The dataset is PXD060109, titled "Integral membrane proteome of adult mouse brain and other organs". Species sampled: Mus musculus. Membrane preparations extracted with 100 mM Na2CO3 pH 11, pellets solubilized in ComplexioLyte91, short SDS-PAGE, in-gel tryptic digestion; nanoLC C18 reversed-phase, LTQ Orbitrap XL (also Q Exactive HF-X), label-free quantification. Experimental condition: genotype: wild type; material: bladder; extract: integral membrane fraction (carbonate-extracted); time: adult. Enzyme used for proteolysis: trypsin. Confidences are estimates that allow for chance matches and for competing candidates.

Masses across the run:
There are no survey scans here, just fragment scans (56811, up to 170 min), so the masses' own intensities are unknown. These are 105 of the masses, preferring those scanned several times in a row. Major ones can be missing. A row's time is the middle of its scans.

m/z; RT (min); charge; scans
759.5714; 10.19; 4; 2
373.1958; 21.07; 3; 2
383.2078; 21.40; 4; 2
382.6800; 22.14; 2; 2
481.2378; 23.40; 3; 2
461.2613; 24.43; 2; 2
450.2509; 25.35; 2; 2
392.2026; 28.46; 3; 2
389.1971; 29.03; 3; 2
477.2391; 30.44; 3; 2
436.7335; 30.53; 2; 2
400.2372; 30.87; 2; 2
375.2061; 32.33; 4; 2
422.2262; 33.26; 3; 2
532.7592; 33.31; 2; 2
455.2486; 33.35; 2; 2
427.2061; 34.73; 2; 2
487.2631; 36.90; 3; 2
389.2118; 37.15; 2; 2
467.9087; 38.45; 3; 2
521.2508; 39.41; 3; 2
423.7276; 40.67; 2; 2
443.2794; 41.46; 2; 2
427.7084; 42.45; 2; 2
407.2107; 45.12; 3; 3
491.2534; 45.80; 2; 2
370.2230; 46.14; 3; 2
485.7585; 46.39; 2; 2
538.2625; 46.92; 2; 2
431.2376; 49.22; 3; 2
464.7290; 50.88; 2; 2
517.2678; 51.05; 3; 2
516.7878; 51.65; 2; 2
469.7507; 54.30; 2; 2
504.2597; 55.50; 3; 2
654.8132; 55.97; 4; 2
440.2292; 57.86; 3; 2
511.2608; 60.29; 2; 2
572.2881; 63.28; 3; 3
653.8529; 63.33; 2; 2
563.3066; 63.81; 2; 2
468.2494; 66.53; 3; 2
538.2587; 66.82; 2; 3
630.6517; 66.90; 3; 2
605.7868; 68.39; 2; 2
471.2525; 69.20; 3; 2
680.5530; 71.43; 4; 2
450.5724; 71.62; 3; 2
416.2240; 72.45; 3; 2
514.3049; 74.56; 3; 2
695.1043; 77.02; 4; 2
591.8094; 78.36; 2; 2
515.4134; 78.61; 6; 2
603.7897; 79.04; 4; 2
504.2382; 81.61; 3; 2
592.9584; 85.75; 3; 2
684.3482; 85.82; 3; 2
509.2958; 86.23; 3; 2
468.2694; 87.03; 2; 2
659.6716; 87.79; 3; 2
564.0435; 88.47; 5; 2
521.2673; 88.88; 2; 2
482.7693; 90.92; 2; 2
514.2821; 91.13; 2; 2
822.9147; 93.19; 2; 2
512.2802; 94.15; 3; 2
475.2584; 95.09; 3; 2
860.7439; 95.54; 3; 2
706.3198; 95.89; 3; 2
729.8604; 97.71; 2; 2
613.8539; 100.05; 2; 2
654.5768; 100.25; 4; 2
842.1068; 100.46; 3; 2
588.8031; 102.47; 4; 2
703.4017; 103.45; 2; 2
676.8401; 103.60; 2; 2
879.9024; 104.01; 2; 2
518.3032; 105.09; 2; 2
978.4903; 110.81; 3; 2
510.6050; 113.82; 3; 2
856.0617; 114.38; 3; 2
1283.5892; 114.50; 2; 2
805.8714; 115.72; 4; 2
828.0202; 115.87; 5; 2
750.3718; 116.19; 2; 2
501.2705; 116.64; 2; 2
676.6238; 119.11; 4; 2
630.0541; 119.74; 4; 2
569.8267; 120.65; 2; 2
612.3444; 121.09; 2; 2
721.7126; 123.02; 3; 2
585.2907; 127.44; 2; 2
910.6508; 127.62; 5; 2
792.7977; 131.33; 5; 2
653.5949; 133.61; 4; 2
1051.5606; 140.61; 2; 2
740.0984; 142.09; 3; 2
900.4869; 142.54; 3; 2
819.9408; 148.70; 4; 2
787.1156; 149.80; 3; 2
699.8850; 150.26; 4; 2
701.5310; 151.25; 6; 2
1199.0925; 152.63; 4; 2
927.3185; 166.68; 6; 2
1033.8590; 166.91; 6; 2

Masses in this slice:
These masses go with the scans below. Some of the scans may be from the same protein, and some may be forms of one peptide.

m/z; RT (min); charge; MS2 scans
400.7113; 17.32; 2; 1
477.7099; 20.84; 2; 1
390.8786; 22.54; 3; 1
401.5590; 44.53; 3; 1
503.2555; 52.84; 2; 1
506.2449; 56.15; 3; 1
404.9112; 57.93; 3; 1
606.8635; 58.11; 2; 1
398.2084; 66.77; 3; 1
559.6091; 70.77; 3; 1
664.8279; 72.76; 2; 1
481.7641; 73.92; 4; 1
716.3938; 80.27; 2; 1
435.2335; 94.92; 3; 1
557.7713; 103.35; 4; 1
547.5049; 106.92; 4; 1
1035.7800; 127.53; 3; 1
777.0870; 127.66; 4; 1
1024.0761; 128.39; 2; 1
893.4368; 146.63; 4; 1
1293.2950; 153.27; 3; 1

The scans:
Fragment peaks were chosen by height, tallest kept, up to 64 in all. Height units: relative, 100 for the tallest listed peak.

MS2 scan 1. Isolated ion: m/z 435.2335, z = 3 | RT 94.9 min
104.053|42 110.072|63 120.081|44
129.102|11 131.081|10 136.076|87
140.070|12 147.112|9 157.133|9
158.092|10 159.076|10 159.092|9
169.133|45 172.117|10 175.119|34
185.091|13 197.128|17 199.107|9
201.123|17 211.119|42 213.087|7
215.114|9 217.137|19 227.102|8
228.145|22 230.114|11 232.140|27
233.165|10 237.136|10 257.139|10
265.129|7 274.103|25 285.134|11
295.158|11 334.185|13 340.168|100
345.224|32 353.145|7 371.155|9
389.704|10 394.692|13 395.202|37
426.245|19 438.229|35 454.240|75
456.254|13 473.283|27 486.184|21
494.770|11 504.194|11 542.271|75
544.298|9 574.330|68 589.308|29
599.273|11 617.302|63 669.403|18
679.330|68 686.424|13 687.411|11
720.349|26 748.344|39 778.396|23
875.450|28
Annotation: y1-NH3 = 158.092, y1 = 175.119, b2-H2O = 213.087, y2-NH3 = 215.114, y2 = 232.140, y3 = 345.224, b4-H2O = 371.155, y4-NH3 = 456.254, y4 = 473.283, b5-H2O = 486.184, b5 = 504.194, y5 = 574.330, y6-H2O = 669.403, y6 = 687.411
What it could be:
1) ETSADILTQIGR, near certain, 99%
Source protein: Voltage-gated monoatomic cation channel TMEM109 (Tmem109, Q3UBX0)

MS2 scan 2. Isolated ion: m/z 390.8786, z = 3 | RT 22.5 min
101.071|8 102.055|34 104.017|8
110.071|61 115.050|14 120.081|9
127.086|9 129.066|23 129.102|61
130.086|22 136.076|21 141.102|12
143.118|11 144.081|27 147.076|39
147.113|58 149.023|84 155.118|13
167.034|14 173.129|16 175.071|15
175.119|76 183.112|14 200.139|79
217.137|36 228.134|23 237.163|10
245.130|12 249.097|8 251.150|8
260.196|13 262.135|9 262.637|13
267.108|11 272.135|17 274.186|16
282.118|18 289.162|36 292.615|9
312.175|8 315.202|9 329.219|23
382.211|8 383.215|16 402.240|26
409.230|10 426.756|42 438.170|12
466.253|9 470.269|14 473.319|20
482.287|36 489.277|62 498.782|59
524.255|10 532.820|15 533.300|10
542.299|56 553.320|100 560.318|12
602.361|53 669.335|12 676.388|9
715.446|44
Annotation: immonium E = 102.055, immonium H = 110.071, a2 = 147.076, b2 = 175.071, y1 = 175.119, y4++ = 237.163, y2 = 274.186, int. GSH = 282.118, y7++ = 426.756, b5-H2O = 438.170, y8++ = 470.269, y4 = 473.319, y9++ = 498.782, y10++ = 542.299, y5 = 602.361, y6 = 715.446
What it could be:
1) SSGSHLEAKVR, near certain, 99%
Source protein: Voltage-gated monoatomic cation channel TMEM109 (Tmem109, Q3UBX0)

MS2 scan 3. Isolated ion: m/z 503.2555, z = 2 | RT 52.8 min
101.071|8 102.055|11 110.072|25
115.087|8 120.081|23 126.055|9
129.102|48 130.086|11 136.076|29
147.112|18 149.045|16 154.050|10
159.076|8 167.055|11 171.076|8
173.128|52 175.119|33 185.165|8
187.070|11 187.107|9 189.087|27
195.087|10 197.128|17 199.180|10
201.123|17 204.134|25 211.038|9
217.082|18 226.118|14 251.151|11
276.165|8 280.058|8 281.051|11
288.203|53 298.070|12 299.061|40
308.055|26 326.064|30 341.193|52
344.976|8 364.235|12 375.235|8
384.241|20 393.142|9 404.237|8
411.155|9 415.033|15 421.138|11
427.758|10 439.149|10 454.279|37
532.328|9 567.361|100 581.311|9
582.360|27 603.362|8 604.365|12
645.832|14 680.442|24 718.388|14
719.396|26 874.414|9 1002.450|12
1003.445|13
Annotation: immonium H = 110.072, y1-H2O = 129.102, y1-NH3 = 130.086, y1 = 147.112, y2-NH3 = 187.107, y2 = 204.134, a2 = 211.038, a3 = 298.070, b3-H2O = 308.055, b3 = 326.064, y3 = 341.193, int. LLH = 364.235, y7-H2O++ = 375.235, y7++ = 384.241, a4 = 411.155, b4-H2O = 421.138, y8++ = 427.758, b4 = 439.149, y4 = 454.279, y5 = 567.361, y6 = 680.442
What it could be:
1) C(triox)SSILLHGK, very likely, 90%
Source protein: Sodium/potassium-transporting ATPase subunit alpha-1 (Atp1a1, Q8VDN2)

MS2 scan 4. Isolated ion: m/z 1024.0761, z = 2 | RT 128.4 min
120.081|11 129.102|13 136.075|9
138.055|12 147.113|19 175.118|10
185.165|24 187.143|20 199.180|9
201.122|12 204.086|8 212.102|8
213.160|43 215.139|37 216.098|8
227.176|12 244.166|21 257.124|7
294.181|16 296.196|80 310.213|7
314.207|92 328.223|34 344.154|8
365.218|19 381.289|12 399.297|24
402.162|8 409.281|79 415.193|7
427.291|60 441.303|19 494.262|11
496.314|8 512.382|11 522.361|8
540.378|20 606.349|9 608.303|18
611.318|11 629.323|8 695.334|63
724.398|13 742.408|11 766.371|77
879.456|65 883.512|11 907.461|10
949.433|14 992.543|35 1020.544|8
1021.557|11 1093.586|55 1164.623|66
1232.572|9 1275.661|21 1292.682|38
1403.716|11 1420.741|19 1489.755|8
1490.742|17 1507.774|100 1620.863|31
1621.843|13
Annotation: immonium F = 120.081, y1-H2O = 129.102, y1 = 147.113, a2 = 185.165, int. TL-CO = 187.143, int. LI-CO = 199.180, int. VT = 201.122, b2 = 213.160, int. TL = 215.139, int. SQ = 216.098, int. LI = 227.176, int. QQ = 257.124, y2 = 294.181, b3-H2O = 296.196, int. TLI-H2O = 310.213, b3 = 314.207, int. TLI = 328.223, int. SQQ = 344.154, y3 = 365.218, a4 = 399.297, int. ASNE = 402.162, b4-H2O = 409.281, int. SQQA = 415.193, b4 = 427.291, y4 = 494.262, a5 = 512.382, b5-H2O = 522.361, b5 = 540.378, y5 = 608.303, y6 = 695.334, y7 = 766.371, y8 = 879.456, y9 = 992.543, y10 = 1093.586, y11 = 1164.623, y12-NH3 = 1275.661, y12 = 1292.682, y13-NH3 = 1403.716, y13 = 1420.741, y14-H2O = 1489.755, y14-NH3 = 1490.742, y14 = 1507.774, y15 = 1620.863
What it could be:
1) LVTLISQQATLLASNEAFK, near certain, 99%
Source protein: B-cell receptor-associated protein 31 (Bcap31, Q61335)

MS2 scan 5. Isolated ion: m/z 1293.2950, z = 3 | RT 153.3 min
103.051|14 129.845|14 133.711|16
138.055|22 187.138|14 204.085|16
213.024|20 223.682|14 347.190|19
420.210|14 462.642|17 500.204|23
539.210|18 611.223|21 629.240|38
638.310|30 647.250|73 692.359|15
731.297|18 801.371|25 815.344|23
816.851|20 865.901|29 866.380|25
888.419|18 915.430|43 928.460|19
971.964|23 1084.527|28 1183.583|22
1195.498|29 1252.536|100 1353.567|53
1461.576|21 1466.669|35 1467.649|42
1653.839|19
Annotation: y3 = 347.190, b5-H2O = 500.204, int. PPNDD = 539.210, b6-H2O = 629.240, y5 = 638.310, b6 = 647.250, y6 = 801.371, y9 = 1195.498, y10 = 1252.536, y11 = 1353.567, b13 = 1461.576, y12 = 1466.669
What it could be:
1) SATEEEPPNDDLYLGVVLSAVVIITGC(cam)FSYYQEAK, very likely, 90%
Source protein: Sodium/potassium-transporting ATPase subunit alpha-1 (Atp1a1, Q8VDN2)

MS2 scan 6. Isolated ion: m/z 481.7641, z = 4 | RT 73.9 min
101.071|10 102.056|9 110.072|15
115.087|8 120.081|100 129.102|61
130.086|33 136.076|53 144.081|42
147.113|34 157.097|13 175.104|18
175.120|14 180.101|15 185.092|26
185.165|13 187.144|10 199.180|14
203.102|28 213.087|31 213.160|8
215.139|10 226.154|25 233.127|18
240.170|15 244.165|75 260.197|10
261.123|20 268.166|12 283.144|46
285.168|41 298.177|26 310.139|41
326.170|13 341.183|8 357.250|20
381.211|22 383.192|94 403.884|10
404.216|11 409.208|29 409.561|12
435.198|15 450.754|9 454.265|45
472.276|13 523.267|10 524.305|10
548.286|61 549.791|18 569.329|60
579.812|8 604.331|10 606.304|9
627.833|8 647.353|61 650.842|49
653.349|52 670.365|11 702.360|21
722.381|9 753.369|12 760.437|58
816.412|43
Annotation: immonium Q = 101.071, immonium H = 110.072, immonium F = 120.081, y1-H2O = 129.102, y1-NH3 = 130.086, immonium Y = 136.076, y1 = 147.113, b2 = 226.154, y2 = 244.165, y5++ = 285.168, int. PDL = 326.170, b3 = 341.183, y3 = 357.250, y4-H2O = 454.265, y4 = 472.276, b13+++ = 523.267, y5 = 569.329, b5 = 606.304, b10++ = 627.833, y6-NH3 = 653.349, b6 = 753.369
What it could be:
1) KPDQHFKPYLTPDLPK, near certain, 99%
Source protein: Ectonucleotide pyrophosphatase/phosphodiesterase family member 3 (Enpp3, Q6DYE8)

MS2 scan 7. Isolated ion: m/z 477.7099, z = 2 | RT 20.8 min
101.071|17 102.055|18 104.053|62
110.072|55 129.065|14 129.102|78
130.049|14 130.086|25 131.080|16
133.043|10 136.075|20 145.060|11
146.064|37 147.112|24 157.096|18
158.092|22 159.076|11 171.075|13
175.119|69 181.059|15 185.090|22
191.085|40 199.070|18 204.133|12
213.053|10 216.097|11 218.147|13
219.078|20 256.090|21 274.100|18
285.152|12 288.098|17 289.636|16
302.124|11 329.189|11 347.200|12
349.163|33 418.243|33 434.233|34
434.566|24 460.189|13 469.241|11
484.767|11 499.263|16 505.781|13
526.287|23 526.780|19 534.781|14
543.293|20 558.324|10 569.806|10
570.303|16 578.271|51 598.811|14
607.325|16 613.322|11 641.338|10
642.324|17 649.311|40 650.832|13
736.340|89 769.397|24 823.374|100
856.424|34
Annotation: immonium M = 104.053, immonium C(cam) = 133.043, y1-NH3 = 158.092, y1 = 175.119, a2 = 191.085, b2 = 219.078, b3-H2O = 288.098, y5++ = 289.636, y3-H2O = 329.189, y3 = 347.200, y4 = 418.243, y5 = 578.271, y6 = 649.311, y7 = 736.340, y8 = 823.374
What it could be:
1) MSSAC(cam)ATAR, near certain, 99%
Source protein: Anoctamin-1 (Ano1, Q8BHY3)

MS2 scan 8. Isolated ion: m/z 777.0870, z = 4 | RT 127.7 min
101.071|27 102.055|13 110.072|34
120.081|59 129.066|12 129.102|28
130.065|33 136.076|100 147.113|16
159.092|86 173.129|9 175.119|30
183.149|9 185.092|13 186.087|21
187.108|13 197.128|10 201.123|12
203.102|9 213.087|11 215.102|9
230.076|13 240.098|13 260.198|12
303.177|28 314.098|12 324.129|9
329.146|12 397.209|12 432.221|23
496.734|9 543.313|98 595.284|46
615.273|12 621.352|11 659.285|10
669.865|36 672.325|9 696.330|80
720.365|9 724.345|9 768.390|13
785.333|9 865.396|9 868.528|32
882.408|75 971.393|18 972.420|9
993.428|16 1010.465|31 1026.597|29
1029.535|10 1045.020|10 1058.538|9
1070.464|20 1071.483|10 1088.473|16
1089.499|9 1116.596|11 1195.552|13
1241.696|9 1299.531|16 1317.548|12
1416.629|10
Annotation: immonium Q = 101.071, a1 = 102.055, immonium Y = 136.076, immonium W = 159.092, y1 = 175.119, int. GQ = 186.087, int. DV-CO = 187.108, a2 = 203.102, b2-H2O = 213.087, int. DV = 215.102, int. ND = 230.076, y2 = 303.177, int. VND = 329.146, y3 = 432.221, y7-H2O++ = 496.734, y4 = 595.284, b10++ = 659.285, y5 = 696.330, y6-NH3 = 865.396, y6 = 882.408, b7-H2O = 971.393, y7-NH3 = 993.428, y7 = 1010.465, b8-H2O = 1070.464, b8 = 1088.473, y9 = 1195.552, b10-H2O = 1299.531, b10 = 1317.548, b11 = 1416.629
What it could be:
1) ETWDDRWVNDVEDSYGQQWTYEQR, very likely, 90%
Source protein: Sodium/potassium-transporting ATPase subunit alpha-1 (Atp1a1, Q8VDN2)

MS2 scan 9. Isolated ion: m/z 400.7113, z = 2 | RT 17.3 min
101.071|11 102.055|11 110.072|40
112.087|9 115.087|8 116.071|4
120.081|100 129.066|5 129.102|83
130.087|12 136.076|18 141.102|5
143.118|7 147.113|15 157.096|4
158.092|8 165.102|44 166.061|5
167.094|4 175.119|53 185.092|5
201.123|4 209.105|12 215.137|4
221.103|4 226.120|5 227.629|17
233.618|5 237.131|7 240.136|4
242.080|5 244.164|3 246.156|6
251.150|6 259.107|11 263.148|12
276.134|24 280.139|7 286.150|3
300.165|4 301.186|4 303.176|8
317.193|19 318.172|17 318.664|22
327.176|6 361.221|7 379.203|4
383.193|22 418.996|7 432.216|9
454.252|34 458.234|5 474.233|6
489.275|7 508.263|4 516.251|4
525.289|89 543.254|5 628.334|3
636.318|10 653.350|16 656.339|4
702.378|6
Annotation: immonium Q = 101.071, immonium H = 110.072, immonium R-NH3 = 112.087, immonium F = 120.081, y1-NH3 = 158.092, y1 = 175.119, int. AH = 209.105, y4++ = 227.629, y2 = 246.156, b2-NH3 = 259.107, y5++ = 263.148, b2 = 276.134, int. AHA = 280.139, y3-NH3 = 300.165, y3 = 317.193, y6-NH3++ = 318.664, y6++ = 327.176, y4 = 454.252, y5-NH3 = 508.263, y5 = 525.289, y6-NH3 = 636.318, y6 = 653.350
What it could be:
1) FQAHAAR, near certain, 99%
Source protein: Ectonucleotide pyrophosphatase/phosphodiesterase family member 3 (Enpp3, Q6DYE8)

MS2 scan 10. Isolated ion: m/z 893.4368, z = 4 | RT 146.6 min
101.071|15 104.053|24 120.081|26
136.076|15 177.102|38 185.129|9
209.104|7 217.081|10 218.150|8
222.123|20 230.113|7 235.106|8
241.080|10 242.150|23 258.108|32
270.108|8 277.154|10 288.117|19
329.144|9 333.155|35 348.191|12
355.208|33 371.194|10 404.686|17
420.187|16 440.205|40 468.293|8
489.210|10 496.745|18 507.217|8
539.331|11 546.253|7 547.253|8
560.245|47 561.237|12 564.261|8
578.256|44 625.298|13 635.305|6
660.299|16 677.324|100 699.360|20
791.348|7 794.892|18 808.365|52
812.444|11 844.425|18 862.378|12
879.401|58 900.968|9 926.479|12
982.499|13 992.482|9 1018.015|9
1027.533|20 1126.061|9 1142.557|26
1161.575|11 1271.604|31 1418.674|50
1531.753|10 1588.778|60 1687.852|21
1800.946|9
Annotation: no assignments
What it could be: unassigned

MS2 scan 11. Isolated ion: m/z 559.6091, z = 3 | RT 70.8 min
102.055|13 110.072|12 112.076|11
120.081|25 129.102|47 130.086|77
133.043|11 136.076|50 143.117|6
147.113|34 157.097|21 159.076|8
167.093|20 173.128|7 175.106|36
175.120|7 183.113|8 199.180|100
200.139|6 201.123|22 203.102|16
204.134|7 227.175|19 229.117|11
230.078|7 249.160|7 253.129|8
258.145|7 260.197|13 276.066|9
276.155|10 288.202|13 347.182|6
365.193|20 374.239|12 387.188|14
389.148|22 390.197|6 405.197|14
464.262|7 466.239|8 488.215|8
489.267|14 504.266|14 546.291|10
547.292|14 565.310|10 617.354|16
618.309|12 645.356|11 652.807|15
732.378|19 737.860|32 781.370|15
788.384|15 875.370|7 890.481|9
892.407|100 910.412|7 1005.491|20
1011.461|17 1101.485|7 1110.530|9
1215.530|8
Annotation: immonium E = 102.055, immonium H = 110.072, y1-H2O = 129.102, y1-NH3 = 130.086, immonium Y = 136.076, y1 = 147.113, int. TG = 159.076, int. VT-CO = 173.128, a2 = 175.106, int. VT-H2O = 183.113, int. VT = 201.123, b2 = 203.102, int. DN = 230.078, y2 = 260.197, int. GLH(cam) = 365.193, y3 = 374.239, int. GLH(cam)V = 464.262, int. TGLH(cam) = 466.239, y4 = 489.267, y5 = 618.309, y10++ = 652.807, y12++ = 737.860, y6 = 781.370, y13++ = 788.384, y7-H2O = 892.407, y7 = 910.412, y8 = 1011.461, y9 = 1110.530
What it could be:
1) TTGLH(cam)VTEYEDNLK, very likely, 90%
Source protein: Electron transfer flavoprotein-ubiquinone oxidoreductase, mitochondrial (Etfdh, Q921G7)

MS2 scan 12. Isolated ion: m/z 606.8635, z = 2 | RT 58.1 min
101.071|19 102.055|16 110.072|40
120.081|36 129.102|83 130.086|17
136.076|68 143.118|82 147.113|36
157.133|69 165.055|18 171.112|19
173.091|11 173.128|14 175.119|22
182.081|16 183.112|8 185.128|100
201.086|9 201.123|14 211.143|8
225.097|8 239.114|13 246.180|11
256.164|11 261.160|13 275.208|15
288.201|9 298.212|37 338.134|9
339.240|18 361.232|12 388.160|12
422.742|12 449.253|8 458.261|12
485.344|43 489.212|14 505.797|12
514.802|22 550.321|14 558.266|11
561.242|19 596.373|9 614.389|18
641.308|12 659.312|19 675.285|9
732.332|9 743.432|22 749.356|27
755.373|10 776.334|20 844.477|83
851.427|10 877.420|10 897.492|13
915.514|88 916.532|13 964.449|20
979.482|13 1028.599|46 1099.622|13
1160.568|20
Annotation: immonium E = 102.055, y1-H2O = 129.102, y1-NH3 = 130.086, y1 = 147.113, a2 = 157.133, int. AT = 173.091, b2 = 185.128, int. PI = 211.143, int. ALA = 256.164, y2 = 275.208, b3 = 298.212, int. PIK = 339.240, y7++ = 422.742, y8-H2O++ = 449.253, y8++ = 458.261, y4 = 485.344, y9-H2O++ = 505.797, y9++ = 514.802, y10++ = 550.321, y5-H2O = 596.373, y5 = 614.389, y6 = 743.432, y7 = 844.477, y8 = 915.514, y9 = 1028.599
What it could be:
1) LALATEEPIKK, near certain, 99%
Source protein: Ectonucleotide pyrophosphatase/phosphodiesterase family member 3 (Enpp3, Q6DYE8)

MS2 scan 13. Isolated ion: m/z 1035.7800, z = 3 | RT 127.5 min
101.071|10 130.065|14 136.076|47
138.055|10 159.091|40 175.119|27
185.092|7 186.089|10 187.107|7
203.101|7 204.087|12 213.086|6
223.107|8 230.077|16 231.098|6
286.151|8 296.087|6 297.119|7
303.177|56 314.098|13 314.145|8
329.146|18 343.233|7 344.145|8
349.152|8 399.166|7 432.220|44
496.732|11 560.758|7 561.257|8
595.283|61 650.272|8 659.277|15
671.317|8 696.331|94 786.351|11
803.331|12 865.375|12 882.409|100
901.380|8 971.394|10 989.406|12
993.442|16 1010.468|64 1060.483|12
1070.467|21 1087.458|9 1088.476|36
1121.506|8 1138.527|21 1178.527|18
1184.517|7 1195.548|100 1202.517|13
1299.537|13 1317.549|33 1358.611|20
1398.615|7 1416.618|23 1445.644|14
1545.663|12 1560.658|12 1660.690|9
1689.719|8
Same neutral mass as scan 8, in a different charge state and at about the same time. Shared peaks include scan 8's y1, y2, y3, y4, y5, y6, y7 and y9.
Annotation: immonium Q = 101.071, immonium Y = 136.076, immonium W = 159.091, y1 = 175.119, int. GQ = 186.089, a2 = 203.101, b2-H2O = 213.086, int. ND = 230.077, b2 = 231.098, y2-NH3 = 286.151, y2 = 303.177, int. GQQ = 314.145, int. VND = 329.146, int. DVE = 344.145, int. YGQ = 349.152, b3-H2O = 399.166, y3 = 432.220, y7-H2O++ = 496.732, y8-H2O++ = 560.758, y8-NH3++ = 561.257, y4 = 595.283, b10-H2O++ = 650.272, b10++ = 659.277, y5 = 696.331, b6 = 803.331, y6-NH3 = 865.375, y6 = 882.409, b7-H2O = 971.394, b7 = 989.406, y7-NH3 = 993.442, y7 = 1010.468, a8 = 1060.483, b8-H2O = 1070.467, b8 = 1088.476, y8-NH3 = 1121.506, y8 = 1138.527, y9-NH3 = 1178.527, b9-H2O = 1184.517, y9 = 1195.548, b9 = 1202.517, b10-H2O = 1299.537, b10 = 1317.549, y10 = 1358.611, b11-H2O = 1398.615, b11 = 1416.618, y11 = 1445.644, b12 = 1545.663, y12 = 1560.658, b13 = 1660.690, y13 = 1689.719
What it could be:
1) ETWDDRWVNDVEDSYGQQWTYEQR, near certain, 99%
Source protein: Sodium/potassium-transporting ATPase subunit alpha-1 (Atp1a1, Q8VDN2)

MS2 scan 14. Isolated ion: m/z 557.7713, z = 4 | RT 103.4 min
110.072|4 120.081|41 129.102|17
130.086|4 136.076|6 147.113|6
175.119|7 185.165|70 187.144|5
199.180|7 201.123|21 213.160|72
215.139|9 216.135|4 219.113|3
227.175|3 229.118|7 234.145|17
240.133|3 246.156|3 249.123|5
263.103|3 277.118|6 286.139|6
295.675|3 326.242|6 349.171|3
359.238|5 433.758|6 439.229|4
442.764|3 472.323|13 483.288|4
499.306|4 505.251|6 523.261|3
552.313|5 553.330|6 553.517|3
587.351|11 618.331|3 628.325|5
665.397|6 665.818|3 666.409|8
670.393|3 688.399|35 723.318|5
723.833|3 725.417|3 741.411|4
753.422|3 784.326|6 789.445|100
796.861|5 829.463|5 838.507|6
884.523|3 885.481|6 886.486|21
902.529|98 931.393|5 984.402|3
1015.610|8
Annotation: immonium H = 110.072, immonium F = 120.081, y1-H2O = 129.102, y1-NH3 = 130.086, y1 = 147.113, y2-H2O = 216.135, y2 = 234.145, b2-H2O = 240.133, y3 = 349.171, b4-H2O = 505.251, b4 = 523.261, p-NH3++++ = 553.517, b5-H2O = 618.331, y11++ = 665.818, y12++ = 723.318, y13++ = 796.861
What it could be:
1) EKQHLFDLTDRDSFFDSK, very likely, 90%
Source protein: Anoctamin-1 (Ano1, Q8BHY3)
Probable co-eluting peptide: VLITTDLLAR, 2+, precursor 557.85. Ions: y1 = 175.119, b2 = 213.160, y2 = 246.156, b3 = 326.242, y3 = 359.238, y4 = 472.323, y5 = 587.351, y6 = 688.399, y7 = 789.445, y8 = 902.529, y9 = 1015.610

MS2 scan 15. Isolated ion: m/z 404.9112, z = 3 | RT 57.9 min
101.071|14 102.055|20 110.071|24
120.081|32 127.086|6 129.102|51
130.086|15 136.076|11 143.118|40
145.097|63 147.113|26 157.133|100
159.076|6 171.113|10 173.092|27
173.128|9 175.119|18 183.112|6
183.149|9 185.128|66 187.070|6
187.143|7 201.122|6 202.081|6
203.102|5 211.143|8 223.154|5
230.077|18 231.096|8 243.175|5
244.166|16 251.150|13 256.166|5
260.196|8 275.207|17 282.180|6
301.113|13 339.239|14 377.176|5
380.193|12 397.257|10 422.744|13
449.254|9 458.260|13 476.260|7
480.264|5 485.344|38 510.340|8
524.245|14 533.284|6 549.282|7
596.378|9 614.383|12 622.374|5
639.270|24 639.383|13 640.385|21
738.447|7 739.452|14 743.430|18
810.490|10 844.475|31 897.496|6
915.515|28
Same neutral mass as scan 12, in a different charge state and at about the same time. Shared peaks include scan 12's y2, y4, y5, y6, y7, y7++, y8 and y8++.
Annotation: immonium E = 102.055, y1-H2O = 129.102, y1-NH3 = 130.086, y1 = 147.113, a2 = 157.133, b2 = 185.128, y4++ = 243.175, int. ALA = 256.166, y2 = 275.207, int. PIK = 339.239, y7++ = 422.744, y8-H2O++ = 449.254, y8++ = 458.260, y4 = 485.344, y5-H2O = 596.378, y5 = 614.383, y6 = 743.430, y7 = 844.475, y8-H2O = 897.496, y8 = 915.515
What it could be:
1) LALATEEPIKK, near certain, 99%
Source protein: Ectonucleotide pyrophosphatase/phosphodiesterase family member 3 (Enpp3, Q6DYE8)

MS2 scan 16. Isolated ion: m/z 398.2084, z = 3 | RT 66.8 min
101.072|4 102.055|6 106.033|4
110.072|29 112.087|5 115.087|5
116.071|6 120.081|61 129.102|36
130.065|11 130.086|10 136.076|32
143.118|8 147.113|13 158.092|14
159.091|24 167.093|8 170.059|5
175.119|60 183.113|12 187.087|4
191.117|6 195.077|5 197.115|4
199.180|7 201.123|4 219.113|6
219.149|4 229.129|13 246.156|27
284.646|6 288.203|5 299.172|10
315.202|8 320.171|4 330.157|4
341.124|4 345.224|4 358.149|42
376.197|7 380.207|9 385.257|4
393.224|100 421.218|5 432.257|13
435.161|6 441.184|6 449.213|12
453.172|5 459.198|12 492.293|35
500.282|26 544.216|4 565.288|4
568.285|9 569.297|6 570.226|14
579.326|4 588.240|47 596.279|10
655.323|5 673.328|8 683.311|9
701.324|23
Annotation: immonium E = 102.055, immonium H = 110.072, immonium R-NH3 = 112.087, immonium F = 120.081, immonium Y = 136.076, y1-NH3 = 158.092, y1 = 175.119, int. FA-CO = 191.117, y3++ = 197.115, int. FA = 219.113, y2-NH3 = 229.129, y2 = 246.156, a2 = 330.157, b2 = 358.149, y3-NH3 = 376.197, y3 = 393.224, b3-H2O = 441.184, b3 = 459.198, y4 = 492.293, b4-H2O = 570.226, b4 = 588.240, a5 = 673.328, b5-H2O = 683.311, b5 = 701.324
What it could be:
1) (cam)-YHTEIVFAR, toss-up, 50%
2) YH(cam)TEIVFAR, long shot, 25%
Source protein: Sodium/potassium-transporting ATPase subunit alpha-1 (Atp1a1, Q8VDN2), if the peptide is right

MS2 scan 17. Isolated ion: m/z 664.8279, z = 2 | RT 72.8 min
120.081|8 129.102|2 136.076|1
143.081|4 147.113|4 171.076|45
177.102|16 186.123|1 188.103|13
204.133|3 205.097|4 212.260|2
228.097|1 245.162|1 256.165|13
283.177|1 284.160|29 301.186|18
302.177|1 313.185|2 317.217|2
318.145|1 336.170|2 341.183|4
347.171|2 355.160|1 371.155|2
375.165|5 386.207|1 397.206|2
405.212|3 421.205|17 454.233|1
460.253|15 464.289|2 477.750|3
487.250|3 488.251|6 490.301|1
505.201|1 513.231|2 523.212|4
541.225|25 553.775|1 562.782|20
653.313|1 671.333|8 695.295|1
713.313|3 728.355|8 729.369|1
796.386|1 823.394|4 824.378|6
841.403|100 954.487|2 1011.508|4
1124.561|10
Annotation: no assignments
What it could be: unknown

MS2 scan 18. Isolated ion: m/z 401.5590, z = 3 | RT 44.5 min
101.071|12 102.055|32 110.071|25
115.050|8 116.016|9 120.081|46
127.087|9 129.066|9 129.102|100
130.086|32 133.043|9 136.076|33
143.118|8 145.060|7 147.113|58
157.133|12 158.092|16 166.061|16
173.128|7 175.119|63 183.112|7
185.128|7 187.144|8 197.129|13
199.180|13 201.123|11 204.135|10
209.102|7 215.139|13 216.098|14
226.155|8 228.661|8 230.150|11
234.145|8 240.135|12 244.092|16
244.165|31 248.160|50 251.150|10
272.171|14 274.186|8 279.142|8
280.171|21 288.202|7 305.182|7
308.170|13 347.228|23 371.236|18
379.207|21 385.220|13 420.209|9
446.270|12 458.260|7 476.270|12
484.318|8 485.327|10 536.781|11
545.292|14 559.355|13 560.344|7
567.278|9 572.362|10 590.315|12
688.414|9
Annotation: immonium E = 102.055, y1-H2O = 129.102, y1-NH3 = 130.086, y1 = 147.113, y2-H2O = 230.150, b4-NH3++ = 234.145, y2 = 248.160, y3 = 347.228, b7-NH3++ = 420.209, y4-H2O = 458.260, y4 = 476.270, y9-NH3++ = 536.781, y9++ = 545.292, y5 = 590.315
What it could be:
1) IKELENEVTK, near certain, 99%
Source protein: Bone marrow stromal antigen 2 (Bst2, Q8R2Q8)

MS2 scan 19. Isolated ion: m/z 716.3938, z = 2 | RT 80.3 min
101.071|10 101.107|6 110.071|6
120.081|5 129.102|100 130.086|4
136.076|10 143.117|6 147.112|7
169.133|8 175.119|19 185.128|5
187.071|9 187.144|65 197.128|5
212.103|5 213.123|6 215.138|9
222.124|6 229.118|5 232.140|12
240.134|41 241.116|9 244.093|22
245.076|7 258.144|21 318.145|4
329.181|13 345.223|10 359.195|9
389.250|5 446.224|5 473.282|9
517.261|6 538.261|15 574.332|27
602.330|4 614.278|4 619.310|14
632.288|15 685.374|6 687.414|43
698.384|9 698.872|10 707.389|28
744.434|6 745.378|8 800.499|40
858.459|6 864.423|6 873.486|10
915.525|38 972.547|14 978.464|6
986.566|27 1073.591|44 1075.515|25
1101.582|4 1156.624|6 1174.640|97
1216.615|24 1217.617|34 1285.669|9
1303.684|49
Against scan 1, this peptide measures about 128.09 Da heavier. The peaks in common include that scan's y1, y2, y3, y4, y5 and y6. Moved by the same mass: that scan's b5 to 632.288 (b6 here).
Annotation: immonium Q = 101.071, a1 = 101.107, y1 = 175.119, int. AD = 187.071, int. LT-CO = 187.144, int. LT-H2O = 197.128, int. LT = 215.138, int. DI = 229.118, y2 = 232.140, b2-H2O = 240.134, b2-NH3 = 241.116, b2 = 258.144, y3 = 345.223, b3 = 359.195, b4 = 446.224, y4 = 473.282, b5 = 517.261, y5 = 574.332, b6-H2O = 614.278, b6 = 632.288, y6 = 687.414, p-H2O++ = 707.389, b7 = 745.378, y7 = 800.499, b8 = 858.459, y8 = 915.525, y9 = 986.566, y10 = 1073.591, y11-H2O = 1156.624, y11 = 1174.640, y12-H2O = 1285.669, y12 = 1303.684
What it could be:
1) KETSADILTQIGR, near certain, 99%
Source protein: Voltage-gated monoatomic cation channel TMEM109 (Tmem109, Q3UBX0)

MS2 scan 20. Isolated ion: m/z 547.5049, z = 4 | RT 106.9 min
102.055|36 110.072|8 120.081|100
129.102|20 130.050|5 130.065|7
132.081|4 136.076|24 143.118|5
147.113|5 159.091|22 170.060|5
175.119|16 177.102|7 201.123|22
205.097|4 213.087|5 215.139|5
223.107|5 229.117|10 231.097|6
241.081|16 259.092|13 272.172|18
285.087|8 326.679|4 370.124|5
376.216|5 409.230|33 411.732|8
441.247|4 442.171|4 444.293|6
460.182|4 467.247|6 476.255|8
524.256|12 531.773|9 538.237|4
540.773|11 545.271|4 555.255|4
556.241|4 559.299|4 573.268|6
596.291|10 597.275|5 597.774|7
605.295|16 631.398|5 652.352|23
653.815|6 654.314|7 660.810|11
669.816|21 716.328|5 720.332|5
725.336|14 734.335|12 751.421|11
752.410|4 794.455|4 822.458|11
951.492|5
Annotation: immonium E = 102.055, immonium H = 110.072, immonium F = 120.081, immonium W = 159.091, y1 = 175.119, int. GF-CO = 177.102, int. DL-CO = 201.123, int. GF = 205.097, int. LT = 215.139, int. DL = 229.117, int. EE-CO = 231.097, int. EE-H2O = 241.081, int. EE = 259.092, y2 = 272.172, y5++ = 326.679, y6++ = 376.216, y3 = 409.230, y7++ = 411.732, y8-H2O++ = 467.247, y8++ = 476.255, y4 = 524.256, y9-H2O++ = 531.773, y9++ = 540.773, a5 = 545.271, b5-H2O = 555.255, b5 = 573.268, y10-H2O++ = 596.291, y10++ = 605.295, y5 = 652.352, y11-H2O++ = 660.810, y11++ = 669.816, b6 = 720.332, y12-H2O++ = 725.336, y12++ = 734.335, y6 = 751.421, y7 = 822.458, y8 = 951.492
What it could be:
1) WDLTGFEEEEEAVKDHPR, near certain, 99%
Source protein: Anoctamin-1 (Ano1, Q8BHY3)

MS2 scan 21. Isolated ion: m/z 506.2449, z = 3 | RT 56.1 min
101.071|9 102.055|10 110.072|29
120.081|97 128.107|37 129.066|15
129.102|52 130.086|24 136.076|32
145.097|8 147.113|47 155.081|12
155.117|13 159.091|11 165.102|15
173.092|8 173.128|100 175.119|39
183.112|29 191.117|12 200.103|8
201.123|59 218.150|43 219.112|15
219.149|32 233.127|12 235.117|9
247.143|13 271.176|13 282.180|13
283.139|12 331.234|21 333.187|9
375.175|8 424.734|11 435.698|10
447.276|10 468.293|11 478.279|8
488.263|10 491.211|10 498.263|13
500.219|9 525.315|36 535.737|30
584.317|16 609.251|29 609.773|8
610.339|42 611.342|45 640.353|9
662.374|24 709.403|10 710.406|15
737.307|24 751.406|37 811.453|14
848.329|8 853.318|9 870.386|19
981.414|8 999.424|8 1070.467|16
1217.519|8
Annotation: immonium E = 102.055, immonium H = 110.072, immonium F = 120.081, y1-H2O = 129.102, y1-NH3 = 130.086, y1 = 147.113, a2 = 173.128, b2-H2O = 183.112, int. FA-CO = 191.117, b2 = 201.123, y2 = 218.150, int. FA = 219.112, int. VF-CO = 219.149, int. VF = 247.143, b3-H2O = 282.180, y3 = 331.234, y8++ = 435.698, y4 = 468.293, y9-H2O++ = 491.211, y9++ = 500.219, y5 = 525.315, y10++ = 535.737, y6 = 662.374, y8 = 870.386, y9-H2O = 981.414, y9 = 999.424, y10 = 1070.467
What it could be:
1) VTVFAEGC(triox)HGHLAK, very likely, 90%
Source protein: Electron transfer flavoprotein-ubiquinone oxidoreductase, mitochondrial (Etfdh, Q921G7)

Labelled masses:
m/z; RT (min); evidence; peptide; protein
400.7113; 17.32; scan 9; FQAHAAR; Enpp3
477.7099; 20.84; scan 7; MSSAC(cam)ATAR; Ano1
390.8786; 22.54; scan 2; SSGSHLEAKVR; Tmem109
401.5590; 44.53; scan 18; IKELENEVTK; Bst2
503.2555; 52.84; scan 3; C(triox)SSILLHGK; Atp1a1
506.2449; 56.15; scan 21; VTVFAEGC(triox)HGHLAK; Etfdh
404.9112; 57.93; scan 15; LALATEEPIKK; Enpp3
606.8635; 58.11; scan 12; LALATEEPIKK; Enpp3
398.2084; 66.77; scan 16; (cam)-YHTEIVFAR (uncertain); Atp1a1, if the peptide is right
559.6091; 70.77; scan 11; TTGLH(cam)VTEYEDNLK; Etfdh
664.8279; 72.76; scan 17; unknown; -
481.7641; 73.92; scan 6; KPDQHFKPYLTPDLPK; Enpp3
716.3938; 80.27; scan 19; KETSADILTQIGR; Tmem109
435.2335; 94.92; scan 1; ETSADILTQIGR; Tmem109
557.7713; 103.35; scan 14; EKQHLFDLTDRDSFFDSK; Ano1
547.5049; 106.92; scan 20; WDLTGFEEEEEAVKDHPR; Ano1
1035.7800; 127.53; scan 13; ETWDDRWVNDVEDSYGQQWTYEQR; Atp1a1
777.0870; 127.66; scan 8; ETWDDRWVNDVEDSYGQQWTYEQR; Atp1a1
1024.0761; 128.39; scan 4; LVTLISQQATLLASNEAFK; Bcap31
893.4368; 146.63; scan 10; unknown; -
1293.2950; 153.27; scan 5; SATEEEPPNDDLYLGVVLSAVVIITGC(cam)FSYYQEAK; Atp1a1

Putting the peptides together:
- Scans 1, 2 and 19: 3 peptides of Voltage-gated monoatomic cation channel TMEM109 (Tmem109, Q3UBX0). These scans cover residues 47-59 and 207-217 of its 243 residues.
- Scans 3, 5, 8 and 13: 3 peptides of Sodium/potassium-transporting ATPase subunit alpha-1 (Atp1a1, Q8VDN2). These scans cover residues 119-153, 518-526 and 888-911 of its 1023 residues. Scan 16 may belong here too.
- Scans 6, 9, 12 and 15: 3 peptides of Ectonucleotide pyrophosphatase/phosphodiesterase family member 3 (Enpp3, Q6DYE8). These scans cover residues 5-15, 430-445 and 831-837 of its 874 residues.
- Scans 7, 14 and 20: 3 peptides of Anoctamin-1 (Ano1, Q8BHY3). These scans cover residues 227-244, 391-399 and 438-455 of its 960 residues.
- Scans 11 and 21: 2 peptides of Electron transfer flavoprotein-ubiquinone oxidoreductase, mitochondrial (Etfdh, Q921G7). These scans cover residues 240-253 and 426-439 of its 616 residues.